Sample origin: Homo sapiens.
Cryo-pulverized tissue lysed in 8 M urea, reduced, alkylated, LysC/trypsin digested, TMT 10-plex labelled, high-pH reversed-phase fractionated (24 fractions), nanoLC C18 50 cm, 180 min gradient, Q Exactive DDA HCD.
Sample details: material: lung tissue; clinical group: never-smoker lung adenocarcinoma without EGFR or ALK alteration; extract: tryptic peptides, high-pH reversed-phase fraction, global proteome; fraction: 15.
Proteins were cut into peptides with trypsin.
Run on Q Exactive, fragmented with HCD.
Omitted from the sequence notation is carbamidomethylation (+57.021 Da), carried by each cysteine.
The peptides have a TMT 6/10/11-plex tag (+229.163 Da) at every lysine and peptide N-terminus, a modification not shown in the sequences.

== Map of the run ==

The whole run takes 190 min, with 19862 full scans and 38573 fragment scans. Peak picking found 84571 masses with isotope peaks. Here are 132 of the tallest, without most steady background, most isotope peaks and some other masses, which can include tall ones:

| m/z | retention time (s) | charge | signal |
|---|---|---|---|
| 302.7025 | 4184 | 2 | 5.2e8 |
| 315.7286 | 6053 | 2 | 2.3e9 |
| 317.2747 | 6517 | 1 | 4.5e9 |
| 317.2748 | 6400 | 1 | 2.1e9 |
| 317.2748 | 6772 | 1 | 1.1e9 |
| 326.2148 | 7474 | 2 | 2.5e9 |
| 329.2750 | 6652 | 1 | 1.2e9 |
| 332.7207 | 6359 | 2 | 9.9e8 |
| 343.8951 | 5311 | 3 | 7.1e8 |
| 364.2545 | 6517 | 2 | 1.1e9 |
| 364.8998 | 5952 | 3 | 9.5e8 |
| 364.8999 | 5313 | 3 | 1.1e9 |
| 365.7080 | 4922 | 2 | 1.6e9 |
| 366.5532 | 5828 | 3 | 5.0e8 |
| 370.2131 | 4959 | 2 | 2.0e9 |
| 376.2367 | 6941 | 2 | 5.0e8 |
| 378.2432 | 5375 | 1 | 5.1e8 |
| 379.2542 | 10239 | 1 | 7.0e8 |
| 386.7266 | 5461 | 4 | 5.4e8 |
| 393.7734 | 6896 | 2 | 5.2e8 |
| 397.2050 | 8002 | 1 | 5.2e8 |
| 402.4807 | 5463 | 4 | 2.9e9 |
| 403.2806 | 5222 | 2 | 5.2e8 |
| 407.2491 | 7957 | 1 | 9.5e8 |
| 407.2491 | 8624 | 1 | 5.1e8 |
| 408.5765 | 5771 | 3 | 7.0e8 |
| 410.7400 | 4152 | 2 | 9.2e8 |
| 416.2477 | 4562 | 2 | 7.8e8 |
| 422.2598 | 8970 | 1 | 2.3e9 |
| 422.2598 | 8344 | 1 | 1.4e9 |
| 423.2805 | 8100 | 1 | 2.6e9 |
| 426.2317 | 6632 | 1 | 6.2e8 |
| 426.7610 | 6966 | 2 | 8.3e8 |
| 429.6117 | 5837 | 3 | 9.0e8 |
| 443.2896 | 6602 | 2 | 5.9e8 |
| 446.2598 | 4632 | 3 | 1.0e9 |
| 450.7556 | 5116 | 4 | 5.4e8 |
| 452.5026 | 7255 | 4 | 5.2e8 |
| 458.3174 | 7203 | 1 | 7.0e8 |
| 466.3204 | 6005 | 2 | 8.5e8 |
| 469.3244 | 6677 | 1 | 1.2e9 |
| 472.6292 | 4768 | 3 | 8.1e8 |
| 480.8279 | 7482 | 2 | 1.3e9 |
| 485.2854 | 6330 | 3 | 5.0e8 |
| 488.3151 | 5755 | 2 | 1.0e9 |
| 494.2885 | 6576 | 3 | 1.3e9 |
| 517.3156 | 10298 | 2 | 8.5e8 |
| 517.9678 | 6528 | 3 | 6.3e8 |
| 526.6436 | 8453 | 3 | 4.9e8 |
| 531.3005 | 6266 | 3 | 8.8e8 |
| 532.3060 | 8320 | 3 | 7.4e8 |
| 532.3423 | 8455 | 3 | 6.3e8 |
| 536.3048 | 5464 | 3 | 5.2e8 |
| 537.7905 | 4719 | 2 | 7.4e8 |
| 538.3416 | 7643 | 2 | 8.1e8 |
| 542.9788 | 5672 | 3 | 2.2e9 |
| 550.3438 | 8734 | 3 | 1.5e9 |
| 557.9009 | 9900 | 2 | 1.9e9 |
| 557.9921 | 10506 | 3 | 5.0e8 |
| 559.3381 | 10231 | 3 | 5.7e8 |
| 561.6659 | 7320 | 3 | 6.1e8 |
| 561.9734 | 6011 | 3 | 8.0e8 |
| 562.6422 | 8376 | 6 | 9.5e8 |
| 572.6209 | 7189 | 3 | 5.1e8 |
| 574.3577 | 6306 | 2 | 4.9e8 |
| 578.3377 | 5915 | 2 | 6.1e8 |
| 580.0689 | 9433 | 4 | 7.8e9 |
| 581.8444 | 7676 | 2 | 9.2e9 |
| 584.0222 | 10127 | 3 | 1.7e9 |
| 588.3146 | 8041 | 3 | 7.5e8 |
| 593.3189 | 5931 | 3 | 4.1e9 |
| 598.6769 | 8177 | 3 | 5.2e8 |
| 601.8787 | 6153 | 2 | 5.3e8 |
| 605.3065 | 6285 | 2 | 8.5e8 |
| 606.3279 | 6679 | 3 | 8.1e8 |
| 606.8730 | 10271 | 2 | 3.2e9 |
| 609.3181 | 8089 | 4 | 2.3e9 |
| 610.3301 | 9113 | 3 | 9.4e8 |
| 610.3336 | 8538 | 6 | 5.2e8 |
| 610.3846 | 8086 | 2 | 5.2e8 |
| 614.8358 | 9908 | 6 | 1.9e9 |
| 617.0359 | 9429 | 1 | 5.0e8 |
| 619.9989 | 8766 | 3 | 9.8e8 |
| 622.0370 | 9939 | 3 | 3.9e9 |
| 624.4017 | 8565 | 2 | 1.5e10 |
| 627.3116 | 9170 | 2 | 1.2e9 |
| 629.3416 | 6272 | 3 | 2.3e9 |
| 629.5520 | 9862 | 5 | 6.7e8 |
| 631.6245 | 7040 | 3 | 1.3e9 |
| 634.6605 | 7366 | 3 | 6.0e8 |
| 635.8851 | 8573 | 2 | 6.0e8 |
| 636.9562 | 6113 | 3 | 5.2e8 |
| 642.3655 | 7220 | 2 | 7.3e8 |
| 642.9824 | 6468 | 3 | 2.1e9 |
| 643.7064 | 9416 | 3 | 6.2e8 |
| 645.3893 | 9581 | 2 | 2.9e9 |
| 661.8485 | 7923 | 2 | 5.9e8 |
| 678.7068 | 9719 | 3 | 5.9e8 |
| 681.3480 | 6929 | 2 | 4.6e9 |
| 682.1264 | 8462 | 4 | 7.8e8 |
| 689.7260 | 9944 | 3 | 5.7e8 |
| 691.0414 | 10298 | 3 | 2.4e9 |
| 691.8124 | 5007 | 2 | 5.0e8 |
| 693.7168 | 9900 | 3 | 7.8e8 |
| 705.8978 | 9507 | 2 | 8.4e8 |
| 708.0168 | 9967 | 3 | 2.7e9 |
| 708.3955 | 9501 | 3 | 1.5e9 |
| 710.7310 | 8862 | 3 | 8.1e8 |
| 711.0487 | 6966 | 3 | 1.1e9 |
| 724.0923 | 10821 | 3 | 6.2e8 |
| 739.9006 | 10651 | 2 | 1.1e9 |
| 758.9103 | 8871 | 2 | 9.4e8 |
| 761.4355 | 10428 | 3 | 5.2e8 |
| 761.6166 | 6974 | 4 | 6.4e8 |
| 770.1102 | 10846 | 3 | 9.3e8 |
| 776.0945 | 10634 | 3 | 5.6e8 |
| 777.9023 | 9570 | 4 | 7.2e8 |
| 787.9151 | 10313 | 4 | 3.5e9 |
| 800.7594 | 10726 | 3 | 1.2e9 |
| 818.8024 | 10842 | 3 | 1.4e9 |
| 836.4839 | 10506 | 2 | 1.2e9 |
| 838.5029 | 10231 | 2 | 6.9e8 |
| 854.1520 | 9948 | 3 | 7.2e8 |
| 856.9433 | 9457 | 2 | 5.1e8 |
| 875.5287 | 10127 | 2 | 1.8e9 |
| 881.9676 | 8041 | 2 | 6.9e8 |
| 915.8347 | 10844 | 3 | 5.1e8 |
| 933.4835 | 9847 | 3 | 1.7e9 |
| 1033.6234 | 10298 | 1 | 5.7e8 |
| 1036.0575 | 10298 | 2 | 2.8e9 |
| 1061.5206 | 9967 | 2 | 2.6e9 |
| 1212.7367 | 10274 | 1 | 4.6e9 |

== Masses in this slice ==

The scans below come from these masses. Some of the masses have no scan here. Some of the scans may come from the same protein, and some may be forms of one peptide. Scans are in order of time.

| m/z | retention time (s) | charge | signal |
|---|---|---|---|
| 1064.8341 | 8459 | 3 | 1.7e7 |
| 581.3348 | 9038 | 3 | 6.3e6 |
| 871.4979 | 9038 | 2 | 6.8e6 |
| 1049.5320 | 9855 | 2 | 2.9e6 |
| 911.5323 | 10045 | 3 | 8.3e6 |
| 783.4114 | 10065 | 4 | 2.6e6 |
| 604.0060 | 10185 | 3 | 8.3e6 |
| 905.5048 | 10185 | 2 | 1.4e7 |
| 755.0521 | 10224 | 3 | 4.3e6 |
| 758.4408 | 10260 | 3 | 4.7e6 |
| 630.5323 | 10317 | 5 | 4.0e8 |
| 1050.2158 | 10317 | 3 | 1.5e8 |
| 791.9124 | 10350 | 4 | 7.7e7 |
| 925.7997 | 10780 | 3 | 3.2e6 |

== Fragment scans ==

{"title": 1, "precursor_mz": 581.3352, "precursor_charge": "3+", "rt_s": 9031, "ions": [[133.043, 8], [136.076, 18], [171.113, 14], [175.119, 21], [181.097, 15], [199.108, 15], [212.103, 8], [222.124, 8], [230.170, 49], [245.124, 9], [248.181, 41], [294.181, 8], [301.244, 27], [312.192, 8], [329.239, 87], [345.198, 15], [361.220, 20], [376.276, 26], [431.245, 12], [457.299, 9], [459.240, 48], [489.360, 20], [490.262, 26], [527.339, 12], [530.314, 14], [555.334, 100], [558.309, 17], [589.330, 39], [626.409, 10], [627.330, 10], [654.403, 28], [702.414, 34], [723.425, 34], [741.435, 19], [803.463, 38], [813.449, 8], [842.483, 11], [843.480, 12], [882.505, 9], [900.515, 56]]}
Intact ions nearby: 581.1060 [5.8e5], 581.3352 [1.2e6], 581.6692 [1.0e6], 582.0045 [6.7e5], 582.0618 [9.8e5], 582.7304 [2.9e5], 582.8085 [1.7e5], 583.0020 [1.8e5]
Interpretation: VPQ[Deamidated]VSTPTLVEVSR [98%]
From: Albumin (ALB, P02768)
Fragment annotation: y1 = 175.119 | y3 = 361.220 | y4 = 490.262 | y5 = 589.330 | y6 = 702.414 | y7 = 803.463 | y8 = 900.515 | b1 = 329.239 | b3 = 555.334 | b4 = 654.403 | b5 = 741.435 | b6 = 842.483 | y2-NH3 = 245.124 | y8-H2O = 882.505 | b5-H2O = 723.425 | a1 = 301.244 | a3 = 527.339 | a4 = 626.409 | int. TP-CO = 171.113 | int. TP-H2O = 181.097 | int. TP = 199.108 | int. PTL-H2O = 294.181 | int. PTL = 312.192 | tag ion = 230.170 | b6 13C = 843.480

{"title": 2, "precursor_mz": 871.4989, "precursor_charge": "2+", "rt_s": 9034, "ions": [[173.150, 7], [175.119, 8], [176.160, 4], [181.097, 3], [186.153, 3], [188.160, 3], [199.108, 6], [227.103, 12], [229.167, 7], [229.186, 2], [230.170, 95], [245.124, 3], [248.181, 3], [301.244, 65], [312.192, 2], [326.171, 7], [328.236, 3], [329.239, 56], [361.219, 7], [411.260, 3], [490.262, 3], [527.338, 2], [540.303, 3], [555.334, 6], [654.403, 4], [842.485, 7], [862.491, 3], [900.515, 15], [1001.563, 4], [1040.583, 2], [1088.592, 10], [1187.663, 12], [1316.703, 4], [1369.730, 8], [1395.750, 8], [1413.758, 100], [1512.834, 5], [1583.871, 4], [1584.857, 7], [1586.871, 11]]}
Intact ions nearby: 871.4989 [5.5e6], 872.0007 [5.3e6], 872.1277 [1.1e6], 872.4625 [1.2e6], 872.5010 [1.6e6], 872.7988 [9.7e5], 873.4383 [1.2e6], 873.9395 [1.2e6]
Same neutral mass as scan 1, at another charge and at about the same time. The peaks in common include that scan's b1, b3, b4, b6, y1, y3, y4 and y8.
Interpretation: VPQ[Deamidated]VSTPTLVEVSR [99%]
From: Albumin (ALB, P02768)
Fragment annotation: y1 = 175.119 | y3 = 361.219 | y4 = 490.262 | y8 = 900.515 | y9 = 1001.563 | y10 = 1088.592 | y11 = 1187.663 | y12 = 1316.703 | y13 = 1413.758 | b1 = 329.239 | b3 = 555.334 | b4 = 654.403 | b6 = 842.485 | b8 = 1040.583 | y2-NH3 = 245.124 | y13-H2O = 1395.750 | a1 = 301.244 | a3 = 527.338 | precursor-H2O²⁺ = 862.491 | int. TP-H2O = 181.097 | int. TP = 199.108 | int. PQ[Deamidated] = 227.103 | int. PTL = 312.192 | int. PQ[Deamidated]V = 326.171 | int. PTLV = 411.260 | int. PTLVE = 540.303 | tag ion = 230.170

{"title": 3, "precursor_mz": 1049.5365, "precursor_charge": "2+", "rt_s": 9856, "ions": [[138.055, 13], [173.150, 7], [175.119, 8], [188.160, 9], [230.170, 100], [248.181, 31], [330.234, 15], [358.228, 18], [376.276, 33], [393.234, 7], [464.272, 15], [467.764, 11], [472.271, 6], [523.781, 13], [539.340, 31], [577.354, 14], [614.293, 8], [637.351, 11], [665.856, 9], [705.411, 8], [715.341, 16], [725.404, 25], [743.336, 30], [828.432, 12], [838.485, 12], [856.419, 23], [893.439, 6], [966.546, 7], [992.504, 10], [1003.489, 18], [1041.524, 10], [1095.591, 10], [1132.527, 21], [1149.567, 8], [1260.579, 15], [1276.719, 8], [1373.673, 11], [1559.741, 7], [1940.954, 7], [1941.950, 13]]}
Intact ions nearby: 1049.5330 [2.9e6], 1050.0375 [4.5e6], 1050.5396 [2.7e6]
Interpretation: QNCE[Dehydrated]LFEQLGEYK [90%]
From: Albumin (ALB, P02768)
Fragment annotation: y1 = 376.276 | y2 = 539.340 | y4 = 725.404 | y5 = 838.485 | y6 = 966.546 | y7 = 1095.591 | b1 = 358.228 | b2 = 472.271 | b4 = 743.336 | b5 = 856.419 | b6 = 1003.489 | b7 = 1132.527 | b8 = 1260.579 | b9 = 1373.673 | b11 = 1559.741 | b3-H2O = 614.293 | a1 = 330.234 | a4 = 715.341 | tag ion = 230.170

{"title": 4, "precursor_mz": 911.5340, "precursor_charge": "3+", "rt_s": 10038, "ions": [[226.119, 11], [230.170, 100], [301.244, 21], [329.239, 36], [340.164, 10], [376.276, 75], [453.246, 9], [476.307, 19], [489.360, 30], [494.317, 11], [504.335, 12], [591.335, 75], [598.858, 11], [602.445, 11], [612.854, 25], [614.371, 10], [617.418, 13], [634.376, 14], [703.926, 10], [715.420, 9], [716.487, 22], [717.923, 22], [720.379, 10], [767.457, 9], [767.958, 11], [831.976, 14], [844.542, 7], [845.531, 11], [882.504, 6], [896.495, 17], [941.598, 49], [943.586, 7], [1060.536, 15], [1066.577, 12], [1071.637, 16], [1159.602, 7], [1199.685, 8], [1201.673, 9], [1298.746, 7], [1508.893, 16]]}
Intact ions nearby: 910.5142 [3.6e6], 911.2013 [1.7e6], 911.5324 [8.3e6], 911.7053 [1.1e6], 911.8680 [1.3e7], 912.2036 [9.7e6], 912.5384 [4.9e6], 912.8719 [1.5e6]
Interpretation: VFDEFKPLVEEPQNLIK [99%]
From: Albumin (ALB, P02768)
Fragment annotation: y1 = 376.276 | y2 = 489.360 | y3 = 602.445 | y4 = 716.487 | y5 = 844.542 | y6 = 941.598 | y8 = 1199.685 | y9 = 1298.746 | y11 = 1508.893 | y14²⁺ = 1071.637 | b1 = 329.239 | b2 = 476.307 | b3 = 591.335 | b4 = 720.379 | b6²⁺ = 612.854 | b8²⁺ = 717.923 | b9²⁺ = 767.457 | b10²⁺ = 831.976 | b11²⁺ = 896.495 | a1 = 301.244 | int. PQ = 226.119 | int. PQN = 340.164 | int. PQNL = 453.246 | int. EFK = 634.376 | tag ion = 230.170 | b9²⁺ 13C = 767.958

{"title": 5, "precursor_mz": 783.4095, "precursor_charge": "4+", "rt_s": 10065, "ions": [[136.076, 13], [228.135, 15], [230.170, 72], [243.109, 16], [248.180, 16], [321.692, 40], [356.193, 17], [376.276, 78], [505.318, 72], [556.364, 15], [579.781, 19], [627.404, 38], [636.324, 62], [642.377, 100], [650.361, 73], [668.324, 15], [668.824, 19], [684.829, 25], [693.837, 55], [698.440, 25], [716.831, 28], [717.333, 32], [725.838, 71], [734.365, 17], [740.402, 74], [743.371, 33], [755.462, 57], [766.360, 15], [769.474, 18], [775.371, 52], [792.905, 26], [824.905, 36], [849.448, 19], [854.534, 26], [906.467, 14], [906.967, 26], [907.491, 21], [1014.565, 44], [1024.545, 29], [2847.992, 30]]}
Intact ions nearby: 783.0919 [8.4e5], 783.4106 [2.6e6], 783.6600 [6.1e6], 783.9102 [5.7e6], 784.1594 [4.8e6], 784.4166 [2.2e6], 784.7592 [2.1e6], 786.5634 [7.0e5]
Interpretation: RM[Oxidation]PCAED[Dehydrated]YLSVVLNQLCVLHEK [15%]; or RM[Oxidation]PCAEDYLS[Dehydrated]VVLNQLCVLHEK [10%]; or RM[Oxidation]PCAE[Dehydrated]DYLSVVLNQLCVLHEK [10%]
Positional isomers that this scan does not fully resolve.
From: Albumin (ALB, P02768), if the peptide is right
Fragment annotation, taking the likeliest candidate: y1 = 376.276 | y2 = 505.318 | y3 = 642.377 | y3²⁺ = 321.692 | y4 = 755.462 | y5 = 854.534 | y6 = 1014.565 | b10²⁺ = 725.838 | b11²⁺ = 775.371 | b12²⁺ = 824.905 | b10-H2O²⁺ = 716.831 | b11-H2O²⁺ = 766.360 | int. LN = 228.135 | int. NQ = 243.109 | int. LNQ = 356.193 | Y immonium = 136.076 | tag ion = 230.170 | b10-H2O²⁺ 13C = 717.333

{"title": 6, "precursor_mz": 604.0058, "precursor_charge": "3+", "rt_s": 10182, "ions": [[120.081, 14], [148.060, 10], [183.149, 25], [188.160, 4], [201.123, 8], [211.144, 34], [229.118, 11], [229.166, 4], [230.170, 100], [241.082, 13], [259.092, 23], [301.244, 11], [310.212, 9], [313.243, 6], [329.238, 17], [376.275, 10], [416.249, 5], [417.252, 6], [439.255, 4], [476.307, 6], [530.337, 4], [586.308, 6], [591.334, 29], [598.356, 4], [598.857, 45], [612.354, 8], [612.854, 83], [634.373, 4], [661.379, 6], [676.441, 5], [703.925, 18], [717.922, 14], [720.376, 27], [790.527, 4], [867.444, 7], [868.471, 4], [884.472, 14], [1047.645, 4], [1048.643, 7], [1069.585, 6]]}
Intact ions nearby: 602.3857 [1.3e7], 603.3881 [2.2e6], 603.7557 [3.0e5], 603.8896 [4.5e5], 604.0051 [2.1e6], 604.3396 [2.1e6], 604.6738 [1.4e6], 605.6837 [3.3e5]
Relative to scan 4, this peptide measures about 922.58 Da lighter. Recurring here: that scan's b1, b2, b3, b4, b6²⁺ and b8²⁺. Moved by the same mass: that scan's y11 to 586.308 (y5 here).
Interpretation: VFDEFKPLVEE [99%]
From: Albumin (ALB, P02768)
Fragment annotation: y1 = 148.060 | y5 = 586.308 | b1 = 329.238 | b2 = 476.307 | b3 = 591.334 | b4 = 720.376 | b5 = 867.444 | b6²⁺ = 612.854 | b7²⁺ = 661.379 | b8²⁺ = 717.922 | y2-H2O = 259.092 | a1 = 301.244 | int. PL-CO = 183.149 | int. VE-CO = 201.123 | int. PL = 211.144 | int. VE = 229.118 | int. PLV = 310.212 | int. PLVE = 439.255 | int. EFK = 634.373 | F immonium = 120.081 | tag ion = 230.170

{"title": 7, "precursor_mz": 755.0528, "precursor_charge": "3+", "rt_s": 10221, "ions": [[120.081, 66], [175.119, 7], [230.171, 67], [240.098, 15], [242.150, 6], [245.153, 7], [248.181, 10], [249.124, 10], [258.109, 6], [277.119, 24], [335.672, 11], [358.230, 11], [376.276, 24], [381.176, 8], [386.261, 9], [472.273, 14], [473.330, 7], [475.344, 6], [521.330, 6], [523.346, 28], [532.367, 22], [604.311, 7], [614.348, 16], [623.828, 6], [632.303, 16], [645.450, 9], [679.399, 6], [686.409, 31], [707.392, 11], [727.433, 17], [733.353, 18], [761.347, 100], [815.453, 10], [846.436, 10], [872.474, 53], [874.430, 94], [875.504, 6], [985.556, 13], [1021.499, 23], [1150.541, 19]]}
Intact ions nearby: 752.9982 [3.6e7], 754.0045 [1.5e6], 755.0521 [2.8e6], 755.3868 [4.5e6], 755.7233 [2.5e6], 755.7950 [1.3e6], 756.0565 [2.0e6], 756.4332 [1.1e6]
Compared with scan 3, this peptide measures about 165.08 Da heavier. Shared peaks include that scan's b1 and b2. Shifted by that mass: scan 3's b5 to 1021.499 (b6 here).
Interpretation: QNCELFEQLGEYKF [99%]
From: Albumin (ALB, P02768)
Fragment annotation: y2 = 523.346 | y3 = 686.409 | y4 = 815.453 | y5 = 872.474 | y6 = 985.556 | b1 = 358.230 | b2 = 472.273 | b3 = 632.303 | b4 = 761.347 | b5 = 874.430 | b6 = 1021.499 | b7 = 1150.541 | a3 = 604.311 | a4 = 733.353 | a5 = 846.436 | int. EQ-H2O = 240.098 | int. QL = 242.150 | int. FE-CO = 249.124 | int. EQ = 258.109 | int. FE = 277.119 | int. YK = 521.330 | int. GEYK = 707.392 | F immonium = 120.081 | tag ion = 230.171

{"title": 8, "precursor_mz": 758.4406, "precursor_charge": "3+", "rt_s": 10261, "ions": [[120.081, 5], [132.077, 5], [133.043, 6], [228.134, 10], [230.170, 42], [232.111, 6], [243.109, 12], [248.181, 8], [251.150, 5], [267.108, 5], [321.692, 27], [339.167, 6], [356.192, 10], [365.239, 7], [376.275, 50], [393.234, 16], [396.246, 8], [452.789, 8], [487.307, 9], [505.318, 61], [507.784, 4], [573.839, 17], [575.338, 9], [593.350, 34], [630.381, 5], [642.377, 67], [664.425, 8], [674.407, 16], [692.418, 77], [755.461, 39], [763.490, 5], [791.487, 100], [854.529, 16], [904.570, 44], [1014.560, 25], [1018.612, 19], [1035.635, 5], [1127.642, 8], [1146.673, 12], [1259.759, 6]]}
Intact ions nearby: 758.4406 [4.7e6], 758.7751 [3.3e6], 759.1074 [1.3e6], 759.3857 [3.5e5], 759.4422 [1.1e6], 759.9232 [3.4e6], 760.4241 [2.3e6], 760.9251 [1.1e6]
Interpretation: YLSVVLNQLCVLHEK [99%]
From: Albumin (ALB, P02768)
Fragment annotation: y1 = 376.275 | y2 = 505.318 | y3 = 642.377 | y3²⁺ = 321.692 | y4 = 755.461 | y5 = 854.529 | y6 = 1014.560 | y6²⁺ = 507.784 | y7 = 1127.642 | b1 = 393.234 | b3 = 593.350 | b4 = 692.418 | b5 = 791.487 | b6 = 904.570 | b7 = 1018.612 | b8 = 1146.673 | b9 = 1259.759 | y2-H2O = 487.307 | b3-H2O = 575.338 | b4-H2O = 674.407 | a1 = 365.239 | a4 = 664.425 | a5 = 763.490 | int. LN = 228.134 | int. NQ = 243.109 | int. LH = 251.150 | int. HE = 267.108 | int. LNQ = 356.192 | C(cam) immonium = 133.043 | tag ion = 230.170

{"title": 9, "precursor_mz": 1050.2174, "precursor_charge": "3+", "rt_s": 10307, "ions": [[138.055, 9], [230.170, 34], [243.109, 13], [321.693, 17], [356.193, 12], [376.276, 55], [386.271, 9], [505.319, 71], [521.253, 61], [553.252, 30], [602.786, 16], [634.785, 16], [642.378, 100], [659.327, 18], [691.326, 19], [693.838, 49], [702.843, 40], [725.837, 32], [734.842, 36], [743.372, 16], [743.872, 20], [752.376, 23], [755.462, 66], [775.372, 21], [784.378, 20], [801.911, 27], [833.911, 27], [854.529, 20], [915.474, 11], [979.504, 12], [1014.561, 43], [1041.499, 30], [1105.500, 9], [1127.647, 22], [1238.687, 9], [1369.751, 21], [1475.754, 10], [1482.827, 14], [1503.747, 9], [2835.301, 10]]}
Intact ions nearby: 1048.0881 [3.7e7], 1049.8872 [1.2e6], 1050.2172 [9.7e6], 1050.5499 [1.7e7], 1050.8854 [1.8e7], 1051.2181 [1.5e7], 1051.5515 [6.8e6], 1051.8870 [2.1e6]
Relative to scan 8, the neutral mass is about 875.33 Da heavier. The peaks in common include scan 8's y1, y2, y3, y3²⁺, y4, y5, y6 and y7.
Interpretation: RM[Oxidation]PCAEDYLSVVLNQLCVLHEK [99%]
From: Albumin (ALB, P02768)
Fragment annotation: y1 = 376.276 | y2 = 505.319 | y3 = 642.378 | y3²⁺ = 321.693 | y4 = 755.462 | y5 = 854.529 | y6 = 1014.561 | y7 = 1127.647 | y9 = 1369.751 | y10 = 1482.827 | b1 = 386.271 | b7 = 1105.500 | b7²⁺ = 553.252 | b8²⁺ = 634.785 | b9²⁺ = 691.326 | b10²⁺ = 734.842 | b11²⁺ = 784.378 | b12²⁺ = 833.911 | y8-NH3 = 1238.687 | b7-CH4SO = 1041.499 | b10-H2O²⁺ = 725.837 | b11-CH4SO = 1503.747 | b11-H2O²⁺ = 775.372 | int. NQ = 243.109 | int. LNQ = 356.193 | tag ion = 230.170

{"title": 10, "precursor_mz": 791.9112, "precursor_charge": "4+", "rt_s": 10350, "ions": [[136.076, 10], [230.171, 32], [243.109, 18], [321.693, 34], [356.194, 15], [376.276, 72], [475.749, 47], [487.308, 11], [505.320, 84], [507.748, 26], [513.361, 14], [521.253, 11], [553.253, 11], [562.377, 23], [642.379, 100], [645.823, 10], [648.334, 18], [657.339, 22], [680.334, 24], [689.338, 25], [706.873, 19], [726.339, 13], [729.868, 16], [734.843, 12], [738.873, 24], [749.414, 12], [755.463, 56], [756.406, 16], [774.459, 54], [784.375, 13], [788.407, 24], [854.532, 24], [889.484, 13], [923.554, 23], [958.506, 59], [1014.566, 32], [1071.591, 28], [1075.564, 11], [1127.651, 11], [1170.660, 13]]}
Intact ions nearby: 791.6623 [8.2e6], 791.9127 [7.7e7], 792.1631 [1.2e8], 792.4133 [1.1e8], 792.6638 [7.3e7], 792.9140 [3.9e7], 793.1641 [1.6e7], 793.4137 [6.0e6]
Interpretation: RM[Dioxidation]PCAEDYLSVVLNQLCVLHEK [30%]
From: Albumin (ALB, P02768), if the peptide is right
Fragment annotation: y1 = 376.276 | y2 = 505.320 | y3 = 642.379 | y3²⁺ = 321.693 | y4 = 755.463 | y5 = 854.532 | y6 = 1014.566 | y7 = 1127.651 | y2-H2O = 487.308 | int. NQ = 243.109 | int. LNQ = 356.194 | Y immonium = 136.076 | tag ion = 230.171

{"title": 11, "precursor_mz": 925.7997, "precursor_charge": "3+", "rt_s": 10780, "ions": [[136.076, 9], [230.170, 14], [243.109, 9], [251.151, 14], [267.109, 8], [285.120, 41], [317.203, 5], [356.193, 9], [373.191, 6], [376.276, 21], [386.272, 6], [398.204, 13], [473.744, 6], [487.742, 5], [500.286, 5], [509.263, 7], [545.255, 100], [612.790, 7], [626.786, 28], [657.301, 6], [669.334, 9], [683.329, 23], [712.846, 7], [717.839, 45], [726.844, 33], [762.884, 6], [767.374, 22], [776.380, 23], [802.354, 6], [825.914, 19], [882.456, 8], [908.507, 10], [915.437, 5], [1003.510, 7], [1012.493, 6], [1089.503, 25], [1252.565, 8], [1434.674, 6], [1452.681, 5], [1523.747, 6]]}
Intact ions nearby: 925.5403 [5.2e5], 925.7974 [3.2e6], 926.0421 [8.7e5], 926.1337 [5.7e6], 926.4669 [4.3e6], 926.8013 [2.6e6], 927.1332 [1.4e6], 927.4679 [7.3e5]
Interpretation: RMPCAEDYLSVVLNQLCVLHE [99%]
From: Albumin (ALB, P02768)
Fragment annotation: y2 = 285.120 | y3 = 398.204 | y5 = 657.301 | y8 = 1012.493 | b1 = 386.272 | b6²⁺ = 487.742 | b7 = 1089.503 | b7²⁺ = 545.255 | b8 = 1252.565 | b8²⁺ = 626.786 | b9²⁺ = 683.329 | b10 = 1452.681 | b10²⁺ = 726.844 | b11²⁺ = 776.380 | b12²⁺ = 825.914 | b13²⁺ = 882.456 | b15²⁺ = 1003.510 | y2-H2O = 267.109 | b2-NH3 = 500.286 | b10-H2O = 1434.674 | b10-H2O²⁺ = 717.839 | b11-H2O²⁺ = 767.374 | int. NQ = 243.109 | int. LH = 251.151 | int. LNQ = 356.193 | int. LCV = 373.191 | Y immonium = 136.076 | tag ion = 230.170

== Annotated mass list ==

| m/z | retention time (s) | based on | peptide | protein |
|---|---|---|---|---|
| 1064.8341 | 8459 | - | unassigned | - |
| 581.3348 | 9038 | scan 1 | VPQ[Deamidated]VSTPTLVEVSR | ALB |
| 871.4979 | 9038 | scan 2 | VPQ[Deamidated]VSTPTLVEVSR | ALB |
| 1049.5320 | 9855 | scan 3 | QNCE[Dehydrated]LFEQLGEYK | ALB |
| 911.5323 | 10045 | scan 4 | VFDEFKPLVEEPQNLIK | ALB |
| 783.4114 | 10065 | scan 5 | RM[Oxidation]PCAED[Dehydrated]YLSVVLNQLCVLHEK (only a guess) | ALB, if the peptide is right |
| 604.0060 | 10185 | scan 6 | VFDEFKPLVEE | ALB |
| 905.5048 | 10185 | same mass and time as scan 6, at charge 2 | VFDEFKPLVEE | ALB |
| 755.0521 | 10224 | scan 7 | QNCELFEQLGEYKF | ALB |
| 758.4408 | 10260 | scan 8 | YLSVVLNQLCVLHEK | ALB |
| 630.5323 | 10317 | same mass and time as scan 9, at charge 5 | RM[Oxidation]PCAEDYLSVVLNQLCVLHEK | ALB |
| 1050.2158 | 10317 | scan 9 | RM[Oxidation]PCAEDYLSVVLNQLCVLHEK | ALB |
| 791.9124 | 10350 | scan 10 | RM[Dioxidation]PCAEDYLSVVLNQLCVLHEK (only a guess) | ALB, if the peptide is right |
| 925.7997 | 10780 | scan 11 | RMPCAEDYLSVVLNQLCVLHE | ALB |

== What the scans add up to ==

- Scans 1, 2, 3, 4, 6, 7, 8, 9 and 11: 8 peptides of Albumin (ALB, P02768). These scans cover residues 397-427, 439-452 and 469-490 of its 609 residues. Scans 5 and 10 may belong here too.